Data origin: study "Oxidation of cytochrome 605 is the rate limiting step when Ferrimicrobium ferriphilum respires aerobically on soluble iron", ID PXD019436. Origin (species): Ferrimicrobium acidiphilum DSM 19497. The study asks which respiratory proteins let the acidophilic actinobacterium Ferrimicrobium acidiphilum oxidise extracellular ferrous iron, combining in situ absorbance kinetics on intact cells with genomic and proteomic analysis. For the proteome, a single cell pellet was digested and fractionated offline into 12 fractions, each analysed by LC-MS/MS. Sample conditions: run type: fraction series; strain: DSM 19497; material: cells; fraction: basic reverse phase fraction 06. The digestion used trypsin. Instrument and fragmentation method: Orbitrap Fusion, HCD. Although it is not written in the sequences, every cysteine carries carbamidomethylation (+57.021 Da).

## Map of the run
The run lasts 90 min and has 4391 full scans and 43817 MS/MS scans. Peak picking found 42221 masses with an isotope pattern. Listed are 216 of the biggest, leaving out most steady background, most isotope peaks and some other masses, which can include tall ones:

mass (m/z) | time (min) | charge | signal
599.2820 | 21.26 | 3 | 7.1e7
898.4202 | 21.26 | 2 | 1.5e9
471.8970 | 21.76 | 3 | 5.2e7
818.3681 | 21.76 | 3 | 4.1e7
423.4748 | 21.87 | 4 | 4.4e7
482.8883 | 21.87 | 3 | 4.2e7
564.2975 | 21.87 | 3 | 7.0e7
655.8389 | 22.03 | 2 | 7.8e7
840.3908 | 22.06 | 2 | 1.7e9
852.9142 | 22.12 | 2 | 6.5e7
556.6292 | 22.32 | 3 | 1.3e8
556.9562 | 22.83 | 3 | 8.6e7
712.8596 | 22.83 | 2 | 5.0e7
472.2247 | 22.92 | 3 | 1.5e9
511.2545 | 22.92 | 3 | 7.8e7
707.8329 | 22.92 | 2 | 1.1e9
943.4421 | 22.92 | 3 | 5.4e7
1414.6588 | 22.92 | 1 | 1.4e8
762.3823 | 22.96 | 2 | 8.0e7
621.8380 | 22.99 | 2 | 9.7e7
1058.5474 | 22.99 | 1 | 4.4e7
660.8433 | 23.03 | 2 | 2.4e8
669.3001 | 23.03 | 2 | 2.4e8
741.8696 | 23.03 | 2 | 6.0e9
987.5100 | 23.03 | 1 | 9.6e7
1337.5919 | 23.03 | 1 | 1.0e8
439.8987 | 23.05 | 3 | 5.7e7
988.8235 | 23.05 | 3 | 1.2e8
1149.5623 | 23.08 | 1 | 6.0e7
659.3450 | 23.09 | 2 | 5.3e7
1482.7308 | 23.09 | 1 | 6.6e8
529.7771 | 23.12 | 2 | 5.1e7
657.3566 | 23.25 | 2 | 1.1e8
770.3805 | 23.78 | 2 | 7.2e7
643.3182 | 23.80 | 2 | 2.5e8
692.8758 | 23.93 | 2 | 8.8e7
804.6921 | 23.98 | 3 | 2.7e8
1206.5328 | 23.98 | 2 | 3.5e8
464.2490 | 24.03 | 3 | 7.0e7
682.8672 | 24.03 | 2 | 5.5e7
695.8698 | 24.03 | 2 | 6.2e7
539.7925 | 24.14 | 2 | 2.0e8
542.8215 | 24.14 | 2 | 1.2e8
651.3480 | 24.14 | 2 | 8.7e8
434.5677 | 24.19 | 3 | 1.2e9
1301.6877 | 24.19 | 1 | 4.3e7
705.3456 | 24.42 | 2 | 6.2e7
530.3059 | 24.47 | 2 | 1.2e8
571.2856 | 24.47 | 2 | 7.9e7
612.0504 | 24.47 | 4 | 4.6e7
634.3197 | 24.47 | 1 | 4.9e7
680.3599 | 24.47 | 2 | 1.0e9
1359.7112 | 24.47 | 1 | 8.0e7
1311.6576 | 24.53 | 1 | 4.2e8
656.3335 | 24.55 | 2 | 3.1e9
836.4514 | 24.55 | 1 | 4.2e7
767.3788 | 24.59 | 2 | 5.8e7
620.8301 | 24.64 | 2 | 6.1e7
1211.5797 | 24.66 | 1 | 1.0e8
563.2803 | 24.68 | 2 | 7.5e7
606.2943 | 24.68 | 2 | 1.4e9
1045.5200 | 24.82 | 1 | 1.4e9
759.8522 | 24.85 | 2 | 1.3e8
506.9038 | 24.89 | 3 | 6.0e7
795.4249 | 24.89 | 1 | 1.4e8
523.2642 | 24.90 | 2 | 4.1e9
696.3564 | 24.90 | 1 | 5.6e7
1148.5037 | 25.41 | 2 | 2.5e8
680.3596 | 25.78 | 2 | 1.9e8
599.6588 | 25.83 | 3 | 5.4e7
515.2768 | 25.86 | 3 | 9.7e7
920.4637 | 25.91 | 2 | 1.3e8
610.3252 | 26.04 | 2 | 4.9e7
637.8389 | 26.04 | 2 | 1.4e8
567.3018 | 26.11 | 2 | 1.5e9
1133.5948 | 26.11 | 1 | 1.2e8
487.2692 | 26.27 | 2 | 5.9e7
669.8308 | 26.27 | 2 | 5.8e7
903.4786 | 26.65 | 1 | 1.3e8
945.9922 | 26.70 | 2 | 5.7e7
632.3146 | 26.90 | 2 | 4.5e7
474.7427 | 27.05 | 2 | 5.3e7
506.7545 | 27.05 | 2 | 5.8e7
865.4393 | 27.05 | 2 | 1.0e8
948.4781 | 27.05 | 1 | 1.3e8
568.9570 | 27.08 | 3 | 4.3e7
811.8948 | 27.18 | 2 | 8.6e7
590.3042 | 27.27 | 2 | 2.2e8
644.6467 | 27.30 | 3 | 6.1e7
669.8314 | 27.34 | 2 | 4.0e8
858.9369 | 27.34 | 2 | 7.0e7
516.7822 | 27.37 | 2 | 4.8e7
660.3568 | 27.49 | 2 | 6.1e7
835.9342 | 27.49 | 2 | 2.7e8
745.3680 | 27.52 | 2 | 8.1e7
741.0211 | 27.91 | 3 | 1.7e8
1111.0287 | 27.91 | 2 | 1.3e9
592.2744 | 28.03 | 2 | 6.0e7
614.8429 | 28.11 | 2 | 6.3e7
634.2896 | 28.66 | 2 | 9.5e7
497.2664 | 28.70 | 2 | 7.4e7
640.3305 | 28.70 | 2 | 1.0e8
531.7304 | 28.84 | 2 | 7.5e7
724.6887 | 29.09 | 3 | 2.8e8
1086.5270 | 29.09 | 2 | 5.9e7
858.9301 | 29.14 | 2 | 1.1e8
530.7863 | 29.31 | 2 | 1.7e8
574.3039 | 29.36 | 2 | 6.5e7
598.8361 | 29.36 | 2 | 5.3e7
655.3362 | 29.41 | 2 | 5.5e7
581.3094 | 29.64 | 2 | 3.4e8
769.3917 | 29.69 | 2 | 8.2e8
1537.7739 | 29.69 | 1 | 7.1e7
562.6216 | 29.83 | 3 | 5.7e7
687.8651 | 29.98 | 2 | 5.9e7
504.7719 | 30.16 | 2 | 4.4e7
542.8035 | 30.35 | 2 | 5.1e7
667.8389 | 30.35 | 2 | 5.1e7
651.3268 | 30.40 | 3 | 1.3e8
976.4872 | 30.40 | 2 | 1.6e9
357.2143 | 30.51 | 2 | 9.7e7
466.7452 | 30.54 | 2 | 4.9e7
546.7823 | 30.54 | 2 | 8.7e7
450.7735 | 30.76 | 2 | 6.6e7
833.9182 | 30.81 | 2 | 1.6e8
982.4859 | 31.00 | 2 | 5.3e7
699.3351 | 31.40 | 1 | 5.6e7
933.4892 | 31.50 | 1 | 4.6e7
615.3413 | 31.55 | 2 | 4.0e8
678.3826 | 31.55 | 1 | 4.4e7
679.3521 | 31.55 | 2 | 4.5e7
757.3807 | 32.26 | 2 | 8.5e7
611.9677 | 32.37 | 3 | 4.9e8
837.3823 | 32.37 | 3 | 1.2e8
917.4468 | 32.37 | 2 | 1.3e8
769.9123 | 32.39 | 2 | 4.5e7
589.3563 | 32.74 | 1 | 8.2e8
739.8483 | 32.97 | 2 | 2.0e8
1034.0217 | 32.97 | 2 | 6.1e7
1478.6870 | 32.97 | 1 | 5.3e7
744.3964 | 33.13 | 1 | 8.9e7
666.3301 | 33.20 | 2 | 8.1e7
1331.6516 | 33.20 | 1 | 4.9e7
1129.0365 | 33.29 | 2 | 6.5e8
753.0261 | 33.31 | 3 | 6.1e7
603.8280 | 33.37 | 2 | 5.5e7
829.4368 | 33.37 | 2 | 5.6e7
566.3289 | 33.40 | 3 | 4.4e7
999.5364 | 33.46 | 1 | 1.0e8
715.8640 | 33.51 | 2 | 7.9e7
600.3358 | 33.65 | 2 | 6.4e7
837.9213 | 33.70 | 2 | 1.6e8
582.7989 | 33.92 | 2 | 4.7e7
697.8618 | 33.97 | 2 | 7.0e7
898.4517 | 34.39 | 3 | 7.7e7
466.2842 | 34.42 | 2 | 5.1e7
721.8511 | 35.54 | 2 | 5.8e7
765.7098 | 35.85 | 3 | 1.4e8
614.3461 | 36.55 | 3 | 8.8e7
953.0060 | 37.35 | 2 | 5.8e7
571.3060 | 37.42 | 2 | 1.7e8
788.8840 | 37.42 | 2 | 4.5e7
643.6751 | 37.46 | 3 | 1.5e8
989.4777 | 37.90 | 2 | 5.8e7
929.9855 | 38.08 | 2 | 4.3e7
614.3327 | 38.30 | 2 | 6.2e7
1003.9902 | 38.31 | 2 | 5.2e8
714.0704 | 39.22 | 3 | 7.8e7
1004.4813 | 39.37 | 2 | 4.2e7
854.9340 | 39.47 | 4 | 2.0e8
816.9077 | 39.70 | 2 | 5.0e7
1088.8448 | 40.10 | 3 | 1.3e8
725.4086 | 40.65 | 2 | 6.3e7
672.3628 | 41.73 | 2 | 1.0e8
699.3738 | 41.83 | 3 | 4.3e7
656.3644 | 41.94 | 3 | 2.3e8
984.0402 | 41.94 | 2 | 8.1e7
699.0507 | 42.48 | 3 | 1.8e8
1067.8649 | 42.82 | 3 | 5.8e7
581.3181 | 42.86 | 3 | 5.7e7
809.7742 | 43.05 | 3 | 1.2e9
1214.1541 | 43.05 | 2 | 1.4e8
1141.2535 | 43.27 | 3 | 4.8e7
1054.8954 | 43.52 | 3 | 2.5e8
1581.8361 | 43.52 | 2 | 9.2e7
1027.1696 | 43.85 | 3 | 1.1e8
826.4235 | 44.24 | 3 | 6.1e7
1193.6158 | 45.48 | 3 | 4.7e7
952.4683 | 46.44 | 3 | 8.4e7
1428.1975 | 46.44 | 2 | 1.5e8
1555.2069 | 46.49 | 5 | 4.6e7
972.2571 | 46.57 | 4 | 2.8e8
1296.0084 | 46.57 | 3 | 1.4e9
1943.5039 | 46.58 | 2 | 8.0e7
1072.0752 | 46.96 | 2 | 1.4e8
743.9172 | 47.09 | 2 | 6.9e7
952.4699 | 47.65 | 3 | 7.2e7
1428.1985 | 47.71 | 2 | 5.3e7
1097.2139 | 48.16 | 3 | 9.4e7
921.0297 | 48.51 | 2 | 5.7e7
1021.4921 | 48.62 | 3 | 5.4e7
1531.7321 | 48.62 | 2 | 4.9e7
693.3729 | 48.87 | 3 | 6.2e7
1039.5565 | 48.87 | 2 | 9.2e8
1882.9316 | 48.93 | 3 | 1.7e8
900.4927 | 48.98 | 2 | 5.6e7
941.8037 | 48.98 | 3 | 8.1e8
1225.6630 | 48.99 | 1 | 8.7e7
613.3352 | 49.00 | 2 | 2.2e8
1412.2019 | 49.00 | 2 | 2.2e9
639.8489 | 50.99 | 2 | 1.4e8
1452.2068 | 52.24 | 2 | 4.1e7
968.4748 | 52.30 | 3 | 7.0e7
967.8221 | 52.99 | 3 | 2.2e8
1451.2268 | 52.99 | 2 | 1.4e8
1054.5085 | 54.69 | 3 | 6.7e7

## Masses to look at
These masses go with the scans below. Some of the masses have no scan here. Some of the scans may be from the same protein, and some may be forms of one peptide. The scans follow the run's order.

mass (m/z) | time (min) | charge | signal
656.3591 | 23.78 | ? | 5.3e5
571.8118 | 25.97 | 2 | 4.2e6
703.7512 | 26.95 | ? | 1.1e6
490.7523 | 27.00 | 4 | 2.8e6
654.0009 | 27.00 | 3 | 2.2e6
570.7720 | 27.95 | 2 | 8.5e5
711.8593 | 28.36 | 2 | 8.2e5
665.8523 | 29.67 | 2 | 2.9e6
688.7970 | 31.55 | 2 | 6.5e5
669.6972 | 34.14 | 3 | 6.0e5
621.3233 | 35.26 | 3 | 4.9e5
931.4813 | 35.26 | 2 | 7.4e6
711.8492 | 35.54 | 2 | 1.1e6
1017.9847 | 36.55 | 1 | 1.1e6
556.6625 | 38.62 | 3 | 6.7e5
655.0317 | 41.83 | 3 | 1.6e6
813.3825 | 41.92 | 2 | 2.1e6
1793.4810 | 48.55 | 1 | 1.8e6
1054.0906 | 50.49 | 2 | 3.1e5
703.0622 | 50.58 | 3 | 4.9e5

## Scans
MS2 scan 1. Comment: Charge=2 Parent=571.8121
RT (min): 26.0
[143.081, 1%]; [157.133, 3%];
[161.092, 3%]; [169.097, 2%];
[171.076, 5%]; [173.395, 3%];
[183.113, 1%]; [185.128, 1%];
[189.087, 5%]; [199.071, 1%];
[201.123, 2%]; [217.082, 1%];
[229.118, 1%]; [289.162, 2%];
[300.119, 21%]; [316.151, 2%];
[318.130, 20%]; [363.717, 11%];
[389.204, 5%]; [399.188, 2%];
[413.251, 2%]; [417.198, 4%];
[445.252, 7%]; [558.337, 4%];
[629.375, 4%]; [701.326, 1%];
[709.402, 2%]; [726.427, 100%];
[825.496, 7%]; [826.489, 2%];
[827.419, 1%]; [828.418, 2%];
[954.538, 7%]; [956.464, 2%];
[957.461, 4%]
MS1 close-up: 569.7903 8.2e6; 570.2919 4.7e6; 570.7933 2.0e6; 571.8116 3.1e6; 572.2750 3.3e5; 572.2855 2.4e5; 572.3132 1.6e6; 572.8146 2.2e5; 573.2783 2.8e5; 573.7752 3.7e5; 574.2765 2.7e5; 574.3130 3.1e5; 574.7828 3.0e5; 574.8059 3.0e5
ID: TSEVPAIGVGGR, firm, 99%
From: D-glycero-alpha-D-manno-heptose 1-phosphate guanylyltransferase (hddC2, A0A0D8FXH3)
Assignments: 289.16 y3; 445.25 y5; 558.34 y6; 629.38 y7; 726.43 y8; 363.72 y8 2+; 825.50 y9; 413.25 y9 2+; 954.54 y10; 189.09 b2; 318.13 b3; 417.20 b4; 709.40 y8-NH3; 171.08 b2-H2O; 300.12 b3-H2O; 399.19 b4-H2O; 161.09 a2; 389.20 a4; 157.13 internal AI-CO; 169.10 internal PA; 185.13 internal AI; 199.07 internal SE-H2O; 201.12 internal EV-CO; 217.08 internal SE; 229.12 internal EV; 316.15 internal SEV

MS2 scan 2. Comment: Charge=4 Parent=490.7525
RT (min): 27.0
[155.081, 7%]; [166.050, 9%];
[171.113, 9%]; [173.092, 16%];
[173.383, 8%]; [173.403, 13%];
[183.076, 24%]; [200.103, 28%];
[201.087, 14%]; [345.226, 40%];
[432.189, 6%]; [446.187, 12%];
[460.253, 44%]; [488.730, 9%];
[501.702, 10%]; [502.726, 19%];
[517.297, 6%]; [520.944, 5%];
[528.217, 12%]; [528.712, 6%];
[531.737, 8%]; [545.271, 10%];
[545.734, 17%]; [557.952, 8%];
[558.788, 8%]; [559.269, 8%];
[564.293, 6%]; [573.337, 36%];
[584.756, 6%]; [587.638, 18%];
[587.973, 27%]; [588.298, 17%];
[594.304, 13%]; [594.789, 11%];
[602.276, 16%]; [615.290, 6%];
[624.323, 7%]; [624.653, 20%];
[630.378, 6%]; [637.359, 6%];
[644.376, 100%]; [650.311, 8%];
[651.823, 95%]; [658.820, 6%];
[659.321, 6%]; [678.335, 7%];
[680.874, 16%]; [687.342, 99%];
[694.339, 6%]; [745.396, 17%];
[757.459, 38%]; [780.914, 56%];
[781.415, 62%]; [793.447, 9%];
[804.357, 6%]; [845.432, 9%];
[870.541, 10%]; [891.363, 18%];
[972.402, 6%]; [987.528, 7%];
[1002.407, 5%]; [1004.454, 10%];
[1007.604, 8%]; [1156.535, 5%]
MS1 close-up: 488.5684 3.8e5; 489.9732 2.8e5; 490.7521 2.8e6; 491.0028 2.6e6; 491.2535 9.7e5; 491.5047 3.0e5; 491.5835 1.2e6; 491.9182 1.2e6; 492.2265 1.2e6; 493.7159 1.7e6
ID: AQAEAESHEHLIAIDGIR, firm, 99%
From: D-glycero-alpha-D-manno-heptose 1-phosphate guanylyltransferase (hddC2, A0A0D8FXH3)
Assignments: 345.23 y3; 460.25 y4; 573.34 y5; 644.38 y6; 757.46 y7; 870.54 y8; 1007.60 y9; 637.36 y11 2+; 680.87 y12 2+; 745.40 y13 2+; 780.91 y14 2+; 520.94 y14 3+; 845.43 y15 2+; 587.64 y16 3+; 200.10 b2; 545.73 b10 2+; 602.28 b11 2+; 658.82 b12 2+; 694.34 b13 2+; 183.08 b2-NH3; 650.31 b12-NH3 2+; 171.11 internal GI; 173.09 internal AE-CO; 201.09 internal AE; 587.97 y16 3+ isotope; 659.32 b12 2+ isotope; 781.42 y14 2+ isotope

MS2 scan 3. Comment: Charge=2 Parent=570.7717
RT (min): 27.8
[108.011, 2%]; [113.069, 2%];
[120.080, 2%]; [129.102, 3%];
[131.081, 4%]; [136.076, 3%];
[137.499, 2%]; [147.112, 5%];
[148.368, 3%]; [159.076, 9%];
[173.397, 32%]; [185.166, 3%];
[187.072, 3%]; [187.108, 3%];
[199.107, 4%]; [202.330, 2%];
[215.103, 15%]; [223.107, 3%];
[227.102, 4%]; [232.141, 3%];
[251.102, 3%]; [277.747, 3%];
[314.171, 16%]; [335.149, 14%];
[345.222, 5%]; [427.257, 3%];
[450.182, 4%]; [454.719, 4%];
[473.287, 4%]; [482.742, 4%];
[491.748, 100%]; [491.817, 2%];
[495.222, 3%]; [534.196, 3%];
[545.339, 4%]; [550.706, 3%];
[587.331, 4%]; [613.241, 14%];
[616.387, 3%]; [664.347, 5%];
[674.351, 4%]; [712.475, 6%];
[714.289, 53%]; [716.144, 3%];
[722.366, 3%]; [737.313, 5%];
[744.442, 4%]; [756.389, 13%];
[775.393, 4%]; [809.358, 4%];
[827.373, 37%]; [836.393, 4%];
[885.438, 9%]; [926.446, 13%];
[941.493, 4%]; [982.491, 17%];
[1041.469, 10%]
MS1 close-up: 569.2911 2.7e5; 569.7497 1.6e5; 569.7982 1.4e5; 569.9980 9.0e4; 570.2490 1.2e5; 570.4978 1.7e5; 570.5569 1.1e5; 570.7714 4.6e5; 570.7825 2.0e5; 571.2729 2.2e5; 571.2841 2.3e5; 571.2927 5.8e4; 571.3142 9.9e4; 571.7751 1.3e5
ID: VDVLTYDCR, firm, 99%
From: Putative adenylyltransferase/sulfurtransferase MoeZ (moeZ, A0A0D8FYZ0)
Assignments: 335.15 y2; 450.18 y3; 613.24 y4; 714.29 y5; 827.37 y6; 926.45 y7; 1041.47 y8; 215.10 b2; 314.17 b3; 427.26 b4; 809.36 y6-H2O; 454.72 y7-H2O 2+; 187.11 a2; 136.08 Imm-Y

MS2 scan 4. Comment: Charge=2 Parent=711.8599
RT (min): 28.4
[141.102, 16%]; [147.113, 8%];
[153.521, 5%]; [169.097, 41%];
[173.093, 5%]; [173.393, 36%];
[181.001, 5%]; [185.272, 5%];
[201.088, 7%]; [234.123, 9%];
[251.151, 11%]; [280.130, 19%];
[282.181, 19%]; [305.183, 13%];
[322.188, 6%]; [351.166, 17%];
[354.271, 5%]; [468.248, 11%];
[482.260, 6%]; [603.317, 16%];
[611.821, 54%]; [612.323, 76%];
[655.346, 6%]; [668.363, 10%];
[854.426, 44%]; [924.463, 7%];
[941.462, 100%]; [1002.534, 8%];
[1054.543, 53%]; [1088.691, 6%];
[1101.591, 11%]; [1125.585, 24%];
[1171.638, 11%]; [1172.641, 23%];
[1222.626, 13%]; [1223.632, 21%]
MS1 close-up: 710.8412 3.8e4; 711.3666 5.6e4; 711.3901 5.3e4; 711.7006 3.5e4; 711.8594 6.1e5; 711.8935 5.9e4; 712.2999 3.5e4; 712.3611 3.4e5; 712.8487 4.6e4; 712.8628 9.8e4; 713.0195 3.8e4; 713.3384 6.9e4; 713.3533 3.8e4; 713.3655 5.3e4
ID: Q(+0.98)APALSGQ(+0.98)SLYSAK, firm, 98%
From: Thiol:disulfide interchange protein CycY (cycY, A0A0D8FTV3)
Assignments: 147.11 y1; 305.18 y3; 468.25 y4; 668.36 y6; 854.43 y8; 941.46 y9; 1054.54 y10; 1125.59 y11; 1222.63 y12; 611.82 y12 2+; 201.09 b2; 482.26 b5; 280.13 b3-H2O; 351.17 b4-H2O; 173.09 a2; 141.10 internal AP-CO; 169.10 internal AP; 282.18 internal PAL; 612.32 y12 2+ isotope

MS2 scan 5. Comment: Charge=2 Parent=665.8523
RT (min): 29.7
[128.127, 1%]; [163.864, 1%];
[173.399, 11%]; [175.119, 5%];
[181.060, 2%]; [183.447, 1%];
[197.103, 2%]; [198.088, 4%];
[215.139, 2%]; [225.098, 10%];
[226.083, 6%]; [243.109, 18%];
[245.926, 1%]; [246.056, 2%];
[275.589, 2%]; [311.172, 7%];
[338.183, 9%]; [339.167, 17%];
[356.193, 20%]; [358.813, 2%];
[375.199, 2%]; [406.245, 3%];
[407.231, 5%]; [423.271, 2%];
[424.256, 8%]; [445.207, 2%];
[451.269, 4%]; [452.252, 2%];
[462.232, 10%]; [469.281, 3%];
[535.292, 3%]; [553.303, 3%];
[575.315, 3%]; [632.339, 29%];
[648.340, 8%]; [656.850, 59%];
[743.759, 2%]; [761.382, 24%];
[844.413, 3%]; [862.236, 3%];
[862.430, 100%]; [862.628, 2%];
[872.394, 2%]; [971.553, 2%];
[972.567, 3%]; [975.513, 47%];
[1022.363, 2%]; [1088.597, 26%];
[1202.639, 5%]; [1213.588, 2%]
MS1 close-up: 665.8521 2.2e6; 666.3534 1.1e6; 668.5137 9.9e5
ID: QNLITEGISAER, firm, 99%
From: UDP-N-acetylglucosamine 2-epimerase (non-hydrolyzing) (mnaA, A0A0D8FQX2)
Assignments: 175.12 y1; 375.20 y3; 462.23 y4; 575.32 y5; 632.34 y6; 761.38 y7; 862.43 y8; 975.51 y9; 1088.60 y10; 1202.64 y11; 243.11 b2; 356.19 b3; 469.28 b4; 445.21 y4-NH3; 844.41 y8-H2O; 225.10 b2-H2O; 226.08 b2-NH3; 338.18 b3-H2O; 339.17 b3-NH3; 451.27 b4-H2O; 452.25 b4-NH3; 553.30 b5-NH3; 656.85 precursor-H2O 2+; 215.14 internal IT

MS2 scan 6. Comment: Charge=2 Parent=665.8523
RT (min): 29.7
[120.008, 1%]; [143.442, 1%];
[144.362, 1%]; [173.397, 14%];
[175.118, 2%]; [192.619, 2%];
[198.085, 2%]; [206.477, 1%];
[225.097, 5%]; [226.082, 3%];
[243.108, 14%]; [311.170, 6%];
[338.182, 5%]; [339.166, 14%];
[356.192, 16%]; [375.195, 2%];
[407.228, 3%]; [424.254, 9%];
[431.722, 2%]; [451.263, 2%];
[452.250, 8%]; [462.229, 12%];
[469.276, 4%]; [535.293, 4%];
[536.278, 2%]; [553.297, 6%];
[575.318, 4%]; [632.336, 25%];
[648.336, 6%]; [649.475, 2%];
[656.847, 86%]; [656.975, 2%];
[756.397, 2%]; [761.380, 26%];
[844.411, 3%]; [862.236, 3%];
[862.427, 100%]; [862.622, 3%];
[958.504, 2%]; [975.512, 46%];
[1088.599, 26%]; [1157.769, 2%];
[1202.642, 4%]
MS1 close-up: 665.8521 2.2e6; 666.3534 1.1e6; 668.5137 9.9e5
Same precursor as scan 5 and at about the same time. Shared peaks include that scan's y4, y5, y6, y7, y8, y9, y10 and y11.
ID: QNLITEGISAER, firm, 99%
From: UDP-N-acetylglucosamine 2-epimerase (non-hydrolyzing) (mnaA, A0A0D8FQX2)
Assignments: 175.12 y1; 375.20 y3; 462.23 y4; 575.32 y5; 632.34 y6; 761.38 y7; 862.43 y8; 431.72 y8 2+; 975.51 y9; 1088.60 y10; 1202.64 y11; 243.11 b2; 356.19 b3; 469.28 b4; 756.40 b7; 844.41 y8-H2O; 536.28 y10-NH3 2+; 225.10 b2-H2O; 226.08 b2-NH3; 338.18 b3-H2O; 339.17 b3-NH3; 451.26 b4-H2O; 452.25 b4-NH3; 553.30 b5-NH3; 656.85 precursor-H2O 2+

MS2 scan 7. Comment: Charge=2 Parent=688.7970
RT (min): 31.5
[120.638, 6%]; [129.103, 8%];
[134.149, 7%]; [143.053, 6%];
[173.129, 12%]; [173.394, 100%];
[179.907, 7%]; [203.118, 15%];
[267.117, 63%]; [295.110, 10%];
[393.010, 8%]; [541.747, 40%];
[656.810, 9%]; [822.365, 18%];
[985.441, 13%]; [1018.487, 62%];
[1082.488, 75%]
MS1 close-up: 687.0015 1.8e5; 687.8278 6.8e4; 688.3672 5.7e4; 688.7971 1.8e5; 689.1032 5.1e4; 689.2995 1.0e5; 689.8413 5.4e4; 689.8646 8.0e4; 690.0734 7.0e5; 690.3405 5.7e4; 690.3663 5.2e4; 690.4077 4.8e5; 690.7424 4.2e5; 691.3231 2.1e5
ID: M(+15.99)FPYELEM(+15.99)ER, good, 90%
From: Glutathione peroxidase (gpx1, A0A0D8FS71)
Assignments: 822.37 y6; 985.44 y7; 1082.49 y8; 541.75 y8 2+; 295.11 b2; 1018.49 y8-CH4SO; 267.12 a2

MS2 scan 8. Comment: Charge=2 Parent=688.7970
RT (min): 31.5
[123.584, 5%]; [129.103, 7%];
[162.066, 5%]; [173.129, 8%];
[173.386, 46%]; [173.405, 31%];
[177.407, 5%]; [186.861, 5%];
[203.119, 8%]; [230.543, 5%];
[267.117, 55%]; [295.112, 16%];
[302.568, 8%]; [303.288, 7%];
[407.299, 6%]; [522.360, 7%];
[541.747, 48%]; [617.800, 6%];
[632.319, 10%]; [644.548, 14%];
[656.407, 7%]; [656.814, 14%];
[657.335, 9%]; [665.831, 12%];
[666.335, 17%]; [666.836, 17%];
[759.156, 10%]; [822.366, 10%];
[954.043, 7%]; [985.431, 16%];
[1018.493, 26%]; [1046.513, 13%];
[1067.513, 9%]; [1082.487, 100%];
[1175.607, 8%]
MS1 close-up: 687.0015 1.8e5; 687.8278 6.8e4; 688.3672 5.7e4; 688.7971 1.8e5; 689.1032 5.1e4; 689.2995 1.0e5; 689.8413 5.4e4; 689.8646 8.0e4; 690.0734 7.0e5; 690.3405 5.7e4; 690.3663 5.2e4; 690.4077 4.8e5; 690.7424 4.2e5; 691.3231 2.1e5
Same precursor as scan 7 and at about the same time. Recurring here: scan 7's b2, y6, y7, y8 and y8 2+.
ID: M(+15.99)FPYELEM(+15.99)ER, good, 90%
From: Glutathione peroxidase (gpx1, A0A0D8FS71)
Assignments: 822.37 y6; 985.43 y7; 1082.49 y8; 541.75 y8 2+; 295.11 b2; 1018.49 y8-CH4SO; 267.12 a2

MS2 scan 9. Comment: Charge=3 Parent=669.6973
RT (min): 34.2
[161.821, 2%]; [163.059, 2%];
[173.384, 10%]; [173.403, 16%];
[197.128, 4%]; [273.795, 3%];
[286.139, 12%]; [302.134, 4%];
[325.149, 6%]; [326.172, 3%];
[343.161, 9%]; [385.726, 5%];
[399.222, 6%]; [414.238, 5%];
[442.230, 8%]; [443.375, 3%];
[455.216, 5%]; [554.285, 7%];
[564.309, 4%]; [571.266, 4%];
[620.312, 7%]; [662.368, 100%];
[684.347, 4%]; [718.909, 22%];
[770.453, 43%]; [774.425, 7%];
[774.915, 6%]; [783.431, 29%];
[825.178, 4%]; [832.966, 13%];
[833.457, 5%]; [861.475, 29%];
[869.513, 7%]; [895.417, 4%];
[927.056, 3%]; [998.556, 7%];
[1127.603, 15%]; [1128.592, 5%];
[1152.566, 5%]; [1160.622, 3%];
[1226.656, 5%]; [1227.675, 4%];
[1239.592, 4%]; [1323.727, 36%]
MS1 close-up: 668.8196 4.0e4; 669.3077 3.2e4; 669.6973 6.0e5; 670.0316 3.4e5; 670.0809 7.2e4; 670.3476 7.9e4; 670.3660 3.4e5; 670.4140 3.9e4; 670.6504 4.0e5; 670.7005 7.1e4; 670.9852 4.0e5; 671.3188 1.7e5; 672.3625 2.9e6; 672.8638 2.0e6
ID: GDLGVEIPVEEVPIEQKR, firm, 99%
From: Pyruvate kinase (pyk, A0A0D8FYA1)
Assignments: 770.45 y6; 385.73 y6 2+; 869.51 y7; 998.56 y8; 1127.60 y9; 564.31 y9 2+; 1323.73 y11; 662.37 y11 2+; 718.91 y12 2+; 783.43 y13 2+; 832.97 y14 2+; 861.48 y15 2+; 286.14 b3; 343.16 b4; 442.23 b5; 571.27 b6; 774.43 y13-H2O 2+; 774.92 y13-NH3 2+; 325.15 b4-H2O; 197.13 internal PV; 326.17 internal PVE; 399.22 internal LGVE; 455.22 internal PVEE; 554.29 internal PVEEV

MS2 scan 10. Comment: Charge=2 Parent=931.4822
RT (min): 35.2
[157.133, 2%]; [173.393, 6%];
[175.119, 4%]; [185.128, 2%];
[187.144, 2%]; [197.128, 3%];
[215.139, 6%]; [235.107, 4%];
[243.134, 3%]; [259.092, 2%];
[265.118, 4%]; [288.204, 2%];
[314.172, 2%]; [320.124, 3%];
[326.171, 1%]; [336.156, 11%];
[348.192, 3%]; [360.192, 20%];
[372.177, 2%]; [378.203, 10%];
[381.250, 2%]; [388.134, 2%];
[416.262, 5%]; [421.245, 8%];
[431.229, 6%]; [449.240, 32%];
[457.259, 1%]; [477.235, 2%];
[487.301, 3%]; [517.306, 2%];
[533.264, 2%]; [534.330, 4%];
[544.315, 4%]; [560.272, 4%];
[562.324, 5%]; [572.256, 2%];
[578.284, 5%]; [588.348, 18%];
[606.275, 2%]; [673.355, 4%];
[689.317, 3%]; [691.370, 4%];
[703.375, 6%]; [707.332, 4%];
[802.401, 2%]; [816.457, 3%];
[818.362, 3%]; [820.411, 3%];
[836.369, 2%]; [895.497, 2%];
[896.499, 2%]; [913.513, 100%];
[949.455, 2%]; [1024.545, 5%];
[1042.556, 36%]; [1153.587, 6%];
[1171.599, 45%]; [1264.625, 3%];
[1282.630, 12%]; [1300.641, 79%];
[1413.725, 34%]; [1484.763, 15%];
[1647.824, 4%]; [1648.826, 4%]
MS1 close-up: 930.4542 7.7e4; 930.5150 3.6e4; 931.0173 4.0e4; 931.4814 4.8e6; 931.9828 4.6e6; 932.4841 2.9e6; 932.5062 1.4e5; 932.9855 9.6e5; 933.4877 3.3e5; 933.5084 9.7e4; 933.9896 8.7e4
ID: LTYAIEEEPLDTAGAIR, firm, 99%
From: D-glycero-alpha-D-manno-heptose 1-phosphate guanylyltransferase (hddC1, A0A0D8FY61)
Assignments: 175.12 y1; 288.20 y2; 416.26 y4; 487.30 y5; 588.35 y6; 703.38 y7; 816.46 y8; 913.51 y9; 457.26 y9 2+; 1042.56 y10; 1171.60 y11; 1300.64 y12; 1413.73 y13; 1484.76 y14; 1647.82 y15; 215.14 b2; 378.20 b3; 449.24 b4; 562.32 b5; 691.37 b6; 820.41 b7; 949.46 b8; 895.50 y9-H2O; 1024.55 y10-H2O; 1153.59 y11-H2O; 1282.63 y12-H2O; 197.13 b2-H2O; 360.19 b3-H2O; 431.23 b4-H2O; 544.32 b5-H2O; 673.36 b6-H2O; 802.40 b7-H2O; 187.14 a2; 421.25 a4; 534.33 a5; 157.13 internal AI-CO; 185.13 internal AI; 235.11 internal YA; 243.13 internal IE; 259.09 internal EE; 265.12 internal TY; 314.17 internal AIE; 326.17 internal PLD; 336.16 internal TYA; 348.19 internal YAI; 372.18 internal IEE; 388.13 internal EEE; 477.24 internal YAIE; 1648.83 y15 isotope

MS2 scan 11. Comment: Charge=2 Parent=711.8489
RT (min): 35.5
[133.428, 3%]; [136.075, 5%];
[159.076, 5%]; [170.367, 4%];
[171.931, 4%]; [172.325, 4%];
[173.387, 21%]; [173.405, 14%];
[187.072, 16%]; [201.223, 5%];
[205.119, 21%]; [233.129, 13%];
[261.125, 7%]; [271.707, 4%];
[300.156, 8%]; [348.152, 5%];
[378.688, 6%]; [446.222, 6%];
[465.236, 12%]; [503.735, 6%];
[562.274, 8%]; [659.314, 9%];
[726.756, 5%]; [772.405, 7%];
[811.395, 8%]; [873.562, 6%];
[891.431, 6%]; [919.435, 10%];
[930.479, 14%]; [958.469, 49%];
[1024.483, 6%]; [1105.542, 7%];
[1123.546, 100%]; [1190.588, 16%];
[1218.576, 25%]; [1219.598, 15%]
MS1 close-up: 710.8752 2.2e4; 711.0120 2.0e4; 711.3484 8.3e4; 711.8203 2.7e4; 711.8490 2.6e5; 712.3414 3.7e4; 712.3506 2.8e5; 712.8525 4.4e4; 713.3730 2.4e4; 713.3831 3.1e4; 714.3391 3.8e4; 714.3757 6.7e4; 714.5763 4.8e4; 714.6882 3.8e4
ID: DALPQ(+0.98)REFPYSV, fair, 80%
From: Bifunctional protein PaaZ (paaZ1, A0A0D8FY10), if the peptide is right
Assignments: 205.12 y2; 465.24 y4; 1123.55 y9; 562.27 y9 2+; 187.07 b2; 300.16 b3; 811.40 b7; 958.47 b8; 1218.58 b10; 1105.54 y9-H2O; 1219.60 y10-NH3; 159.08 a2; 1190.59 a10; 233.13 internal PY-CO; 261.13 internal PY; 659.31 internal PQ(+0.98)REF; 136.08 Imm-Y

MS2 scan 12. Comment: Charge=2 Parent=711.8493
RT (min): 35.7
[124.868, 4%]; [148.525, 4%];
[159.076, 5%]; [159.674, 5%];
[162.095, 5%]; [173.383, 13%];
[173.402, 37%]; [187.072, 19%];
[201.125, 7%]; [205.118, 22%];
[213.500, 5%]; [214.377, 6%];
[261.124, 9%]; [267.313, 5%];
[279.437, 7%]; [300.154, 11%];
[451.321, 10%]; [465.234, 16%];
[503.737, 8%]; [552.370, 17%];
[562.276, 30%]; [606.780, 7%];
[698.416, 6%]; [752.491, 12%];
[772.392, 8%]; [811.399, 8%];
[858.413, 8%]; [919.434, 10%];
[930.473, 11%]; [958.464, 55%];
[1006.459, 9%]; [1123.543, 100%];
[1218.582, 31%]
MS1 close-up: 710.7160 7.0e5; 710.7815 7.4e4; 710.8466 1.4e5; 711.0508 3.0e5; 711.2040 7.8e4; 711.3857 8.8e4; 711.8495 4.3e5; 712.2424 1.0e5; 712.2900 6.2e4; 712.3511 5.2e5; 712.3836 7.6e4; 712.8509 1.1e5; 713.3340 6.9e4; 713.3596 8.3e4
ID: DALPQ(+0.98)REFPYSV, fair, 80%
From: Bifunctional protein PaaZ (paaZ1, A0A0D8FY10), if the peptide is right
Assignments: 205.12 y2; 465.23 y4; 1123.54 y9; 562.28 y9 2+; 187.07 b2; 300.15 b3; 811.40 b7; 958.46 b8; 1218.58 b10; 159.08 a2; 930.47 a8; 261.12 internal PY

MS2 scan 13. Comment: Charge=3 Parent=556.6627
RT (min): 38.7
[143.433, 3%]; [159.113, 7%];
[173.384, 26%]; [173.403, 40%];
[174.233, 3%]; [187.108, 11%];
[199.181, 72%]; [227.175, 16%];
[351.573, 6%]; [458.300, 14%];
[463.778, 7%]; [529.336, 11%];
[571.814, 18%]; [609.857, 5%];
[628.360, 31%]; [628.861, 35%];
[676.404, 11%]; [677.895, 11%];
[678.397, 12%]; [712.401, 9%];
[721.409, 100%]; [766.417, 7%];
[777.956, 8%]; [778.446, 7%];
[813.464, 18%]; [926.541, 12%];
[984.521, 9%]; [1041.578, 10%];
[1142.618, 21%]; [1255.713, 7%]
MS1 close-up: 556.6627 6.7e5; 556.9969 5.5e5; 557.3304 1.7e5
ID: LISVITDIHFAPTLK, firm, 99%
From: UDP-N-acetylglucosamine 2-epimerase (non-hydrolyzing) (mnaA, A0A0D8FQX2)
Assignments: 458.30 y4; 529.34 y5; 676.40 y6; 813.46 y7; 926.54 y8; 463.78 y8 2+; 1041.58 y9; 1142.62 y10; 571.81 y10 2+; 1255.71 y11; 628.36 y11 2+; 677.90 y12 2+; 721.41 y13 2+; 777.96 y14 2+; 227.18 b2; 712.40 y13-H2O 2+; 199.18 a2; 159.11 internal SV-CO; 187.11 internal SV; 628.86 y11 2+ isotope; 678.40 y12 2+ isotope

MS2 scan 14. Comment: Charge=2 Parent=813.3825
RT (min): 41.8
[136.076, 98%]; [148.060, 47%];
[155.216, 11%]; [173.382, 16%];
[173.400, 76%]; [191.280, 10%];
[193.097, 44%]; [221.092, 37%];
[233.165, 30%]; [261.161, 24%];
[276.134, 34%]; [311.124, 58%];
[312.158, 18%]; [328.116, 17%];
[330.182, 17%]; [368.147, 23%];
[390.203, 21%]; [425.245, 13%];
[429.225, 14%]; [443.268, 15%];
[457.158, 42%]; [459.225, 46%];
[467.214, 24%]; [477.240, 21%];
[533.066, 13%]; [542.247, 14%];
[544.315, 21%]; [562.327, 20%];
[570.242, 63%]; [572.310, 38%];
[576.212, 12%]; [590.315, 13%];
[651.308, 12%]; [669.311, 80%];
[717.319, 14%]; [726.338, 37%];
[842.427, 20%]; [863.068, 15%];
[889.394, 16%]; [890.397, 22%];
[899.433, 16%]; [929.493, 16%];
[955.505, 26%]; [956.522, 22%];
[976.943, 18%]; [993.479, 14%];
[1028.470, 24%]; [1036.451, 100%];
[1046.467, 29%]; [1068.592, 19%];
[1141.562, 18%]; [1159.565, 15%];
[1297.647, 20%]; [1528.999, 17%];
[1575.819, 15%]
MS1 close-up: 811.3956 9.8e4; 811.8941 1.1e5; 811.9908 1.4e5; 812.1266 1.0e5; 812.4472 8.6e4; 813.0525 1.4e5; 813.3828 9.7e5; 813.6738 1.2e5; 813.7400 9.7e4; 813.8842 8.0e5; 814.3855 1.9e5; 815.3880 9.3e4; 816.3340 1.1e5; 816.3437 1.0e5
ID: FLESIPDDEIVGYE, firm, 99%
From: 2,3-bisphosphoglycerate-dependent phosphoglycerate mutase (gpmA, A0A0D8FVC7)
Assignments: 148.06 y1; 311.12 y2; 368.15 y3; 467.21 y4; 1036.45 y9; 261.16 b2; 390.20 b3; 477.24 b4; 590.32 b5; 1046.47 b9; 1159.57 b10; 459.23 b4-H2O; 572.31 b5-H2O; 1028.47 b9-H2O; 1141.56 b10-H2O; 1297.65 b12-H2O; 233.17 a2; 562.33 a5; 193.10 internal GY-CO; 221.09 internal GY; 328.12 internal PDD; 457.16 internal PDDE; 570.24 internal PDDEI; 669.31 internal PDDEIV; 136.08 Imm-Y

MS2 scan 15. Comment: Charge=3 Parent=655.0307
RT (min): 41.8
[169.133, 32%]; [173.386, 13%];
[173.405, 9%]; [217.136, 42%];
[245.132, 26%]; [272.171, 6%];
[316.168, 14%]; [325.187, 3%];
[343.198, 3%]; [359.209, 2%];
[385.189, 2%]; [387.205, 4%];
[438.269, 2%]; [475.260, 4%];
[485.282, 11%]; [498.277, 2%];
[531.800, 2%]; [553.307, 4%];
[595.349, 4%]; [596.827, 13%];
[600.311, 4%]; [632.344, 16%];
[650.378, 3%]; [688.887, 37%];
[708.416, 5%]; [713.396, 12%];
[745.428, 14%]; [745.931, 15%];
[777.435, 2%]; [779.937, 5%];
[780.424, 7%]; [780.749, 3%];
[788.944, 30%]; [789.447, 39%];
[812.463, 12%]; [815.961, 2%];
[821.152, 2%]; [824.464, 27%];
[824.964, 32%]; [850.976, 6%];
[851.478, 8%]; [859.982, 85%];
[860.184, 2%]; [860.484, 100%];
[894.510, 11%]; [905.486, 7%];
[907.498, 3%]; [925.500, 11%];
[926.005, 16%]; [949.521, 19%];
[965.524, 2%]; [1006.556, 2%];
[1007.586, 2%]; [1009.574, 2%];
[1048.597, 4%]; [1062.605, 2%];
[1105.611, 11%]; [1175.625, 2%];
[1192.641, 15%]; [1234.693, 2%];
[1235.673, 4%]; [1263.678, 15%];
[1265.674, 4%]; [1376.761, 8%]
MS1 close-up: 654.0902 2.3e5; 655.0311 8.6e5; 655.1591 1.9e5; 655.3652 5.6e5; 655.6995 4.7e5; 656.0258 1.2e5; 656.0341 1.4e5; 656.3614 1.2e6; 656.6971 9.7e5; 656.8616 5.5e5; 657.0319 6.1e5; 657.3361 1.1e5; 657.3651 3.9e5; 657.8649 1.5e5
ID: LMAASILASGVHVLDNVPR, firm, 99%
From: UDP-N-acetylglucosamine 1-carboxyvinyltransferase (murA, A0A0D8FW83)
Assignments: 272.17 y2; 485.28 y4; 600.31 y5; 713.40 y6; 812.46 y7; 949.52 y8; 475.26 y8 2+; 1048.60 y9; 1105.61 y10; 553.31 y10 2+; 1192.64 y11; 596.83 y11 2+; 1263.68 y12; 632.34 y12 2+; 1376.76 y13; 688.89 y13 2+; 745.43 y14 2+; 788.94 y15 2+; 824.46 y16 2+; 859.98 y17 2+; 925.50 y18 2+; 245.13 b2; 316.17 b3; 387.21 b4; 1175.63 y11-NH3; 779.94 y15-H2O 2+; 780.42 y15-NH3 2+; 850.98 y17-H2O 2+; 217.14 a2; 359.21 a4; 343.20 internal AASI; 745.93 y14 2+ isotope; 789.45 y15 2+ isotope; 824.96 y16 2+ isotope; 851.48 y17-H2O 2+ isotope; 860.48 y17 2+ isotope; 926.01 y18 2+ isotope

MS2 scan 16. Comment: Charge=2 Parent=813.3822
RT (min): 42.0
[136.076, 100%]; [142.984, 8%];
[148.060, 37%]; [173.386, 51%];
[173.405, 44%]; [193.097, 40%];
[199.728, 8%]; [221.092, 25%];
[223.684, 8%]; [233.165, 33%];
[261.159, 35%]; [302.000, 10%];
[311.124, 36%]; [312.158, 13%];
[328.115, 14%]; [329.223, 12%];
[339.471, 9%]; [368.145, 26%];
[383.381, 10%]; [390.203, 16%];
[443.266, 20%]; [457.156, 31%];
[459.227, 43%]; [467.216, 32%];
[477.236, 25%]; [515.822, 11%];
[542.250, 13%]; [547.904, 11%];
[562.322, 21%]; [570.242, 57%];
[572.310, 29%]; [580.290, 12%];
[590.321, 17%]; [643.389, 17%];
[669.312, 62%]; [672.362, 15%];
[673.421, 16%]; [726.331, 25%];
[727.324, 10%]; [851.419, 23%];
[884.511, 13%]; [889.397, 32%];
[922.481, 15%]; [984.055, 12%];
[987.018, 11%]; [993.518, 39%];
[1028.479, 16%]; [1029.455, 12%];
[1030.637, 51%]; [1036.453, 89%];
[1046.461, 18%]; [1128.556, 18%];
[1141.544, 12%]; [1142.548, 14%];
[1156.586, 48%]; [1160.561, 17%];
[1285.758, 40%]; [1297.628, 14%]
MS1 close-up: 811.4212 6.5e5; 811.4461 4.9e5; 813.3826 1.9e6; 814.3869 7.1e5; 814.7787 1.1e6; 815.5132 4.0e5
The same precursor as scan 14 and at about the same time. Shared peaks include scan 14's b4, b5, b9, y1, y2, y3, y4 and y9.
ID: FLESIPDDEIVGYE, firm, 99%
From: 2,3-bisphosphoglycerate-dependent phosphoglycerate mutase (gpmA, A0A0D8FVC7)
Assignments: 148.06 y1; 311.12 y2; 368.15 y3; 467.22 y4; 580.29 y5; 1036.45 y9; 261.16 b2; 390.20 b3; 477.24 b4; 590.32 b5; 1046.46 b9; 459.23 b4-H2O; 572.31 b5-H2O; 1141.54 b10-H2O; 1297.63 b12-H2O; 233.17 a2; 562.32 a5; 328.12 internal PDD; 457.16 internal PDDE; 570.24 internal PDDEI; 669.31 internal PDDEIV; 136.08 Imm-Y; 1142.55 b10-H2O isotope

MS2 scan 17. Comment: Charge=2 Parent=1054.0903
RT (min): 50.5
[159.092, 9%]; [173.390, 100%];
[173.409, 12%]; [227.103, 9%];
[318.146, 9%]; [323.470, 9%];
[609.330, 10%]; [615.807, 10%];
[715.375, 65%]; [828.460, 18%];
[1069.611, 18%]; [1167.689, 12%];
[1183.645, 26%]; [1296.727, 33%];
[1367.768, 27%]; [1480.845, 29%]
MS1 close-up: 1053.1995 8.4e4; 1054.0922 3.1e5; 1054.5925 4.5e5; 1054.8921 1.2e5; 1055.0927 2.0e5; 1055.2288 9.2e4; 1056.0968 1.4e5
ID: STPELVLAINQLLPQLSDR, good, 90%
From: Mycothiol acetyltransferase (mshD2, A0A0D8FXB1)
Assignments: 715.38 y6; 828.46 y7; 1069.61 y9; 1183.65 y10; 1296.73 y11; 1367.77 y12; 1480.85 y13; 609.33 b6-H2O; 227.10 internal PE

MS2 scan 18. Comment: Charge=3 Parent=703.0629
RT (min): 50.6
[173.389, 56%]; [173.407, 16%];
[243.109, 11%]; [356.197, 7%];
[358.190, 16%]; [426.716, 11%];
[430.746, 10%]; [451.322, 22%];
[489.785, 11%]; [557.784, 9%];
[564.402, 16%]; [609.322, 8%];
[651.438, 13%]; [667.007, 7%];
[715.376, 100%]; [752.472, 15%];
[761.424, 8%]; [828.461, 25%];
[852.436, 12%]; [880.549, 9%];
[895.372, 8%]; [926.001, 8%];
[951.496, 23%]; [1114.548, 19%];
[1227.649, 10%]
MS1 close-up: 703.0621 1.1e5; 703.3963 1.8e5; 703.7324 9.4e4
ID: STPELVLAINQLLPQLSDR, tentative, 60%
From: Mycothiol acetyltransferase (mshD2, A0A0D8FXB1), if the peptide is right
Assignments: 715.38 y6; 358.19 y6 2+; 828.46 y7; 609.32 b6-H2O

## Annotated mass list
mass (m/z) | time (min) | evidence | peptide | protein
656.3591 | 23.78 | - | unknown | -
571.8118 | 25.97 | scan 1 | TSEVPAIGVGGR | hddC2
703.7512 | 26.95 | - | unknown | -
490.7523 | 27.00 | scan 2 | AQAEAESHEHLIAIDGIR | hddC2
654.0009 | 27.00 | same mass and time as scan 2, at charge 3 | AQAEAESHEHLIAIDGIR | hddC2
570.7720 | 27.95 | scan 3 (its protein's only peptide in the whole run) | VDVLTYDCR | moeZ (rests on one peptide)
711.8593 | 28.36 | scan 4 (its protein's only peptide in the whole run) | Q(+0.98)APALSGQ(+0.98)SLYSAK | cycY (rests on one peptide)
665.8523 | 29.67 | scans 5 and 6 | QNLITEGISAER | mnaA
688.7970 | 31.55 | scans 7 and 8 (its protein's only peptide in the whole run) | M(+15.99)FPYELEM(+15.99)ER | gpx1 (rests on one peptide)
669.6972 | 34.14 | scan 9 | GDLGVEIPVEEVPIEQKR | pyk
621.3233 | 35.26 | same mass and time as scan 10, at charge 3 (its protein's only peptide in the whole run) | LTYAIEEEPLDTAGAIR | hddC1 (rests on one peptide)
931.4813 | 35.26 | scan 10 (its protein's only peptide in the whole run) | LTYAIEEEPLDTAGAIR | hddC1 (rests on one peptide)
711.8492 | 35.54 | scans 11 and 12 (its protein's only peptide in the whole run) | DALPQ(+0.98)REFPYSV (uncertain) | paaZ1, if the peptide is right (rests on one peptide)
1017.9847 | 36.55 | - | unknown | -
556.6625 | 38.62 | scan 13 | LISVITDIHFAPTLK | mnaA
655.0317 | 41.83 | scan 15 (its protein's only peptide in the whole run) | LMAASILASGVHVLDNVPR | murA (rests on one peptide)
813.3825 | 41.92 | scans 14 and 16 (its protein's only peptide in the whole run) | FLESIPDDEIVGYE | gpmA (rests on one peptide)
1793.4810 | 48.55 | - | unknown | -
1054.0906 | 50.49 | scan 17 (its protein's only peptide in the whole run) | STPELVLAINQLLPQLSDR | mshD2 (rests on one peptide)
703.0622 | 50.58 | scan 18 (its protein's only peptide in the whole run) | STPELVLAINQLLPQLSDR (uncertain) | mshD2, if the peptide is right (rests on one peptide)

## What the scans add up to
- Scans 1 and 2: 2 peptides of D-glycero-alpha-D-manno-heptose 1-phosphate guanylyltransferase (hddC2, A0A0D8FXH3). These scans cover residues 692-703 and 768-785 of its 838 residues.
- Scans 5, 6 and 13: 2 peptides of UDP-N-acetylglucosamine 2-epimerase (non-hydrolyzing) (mnaA, A0A0D8FQX2). These scans cover residues 139-153 and 156-167 of its 383 residues.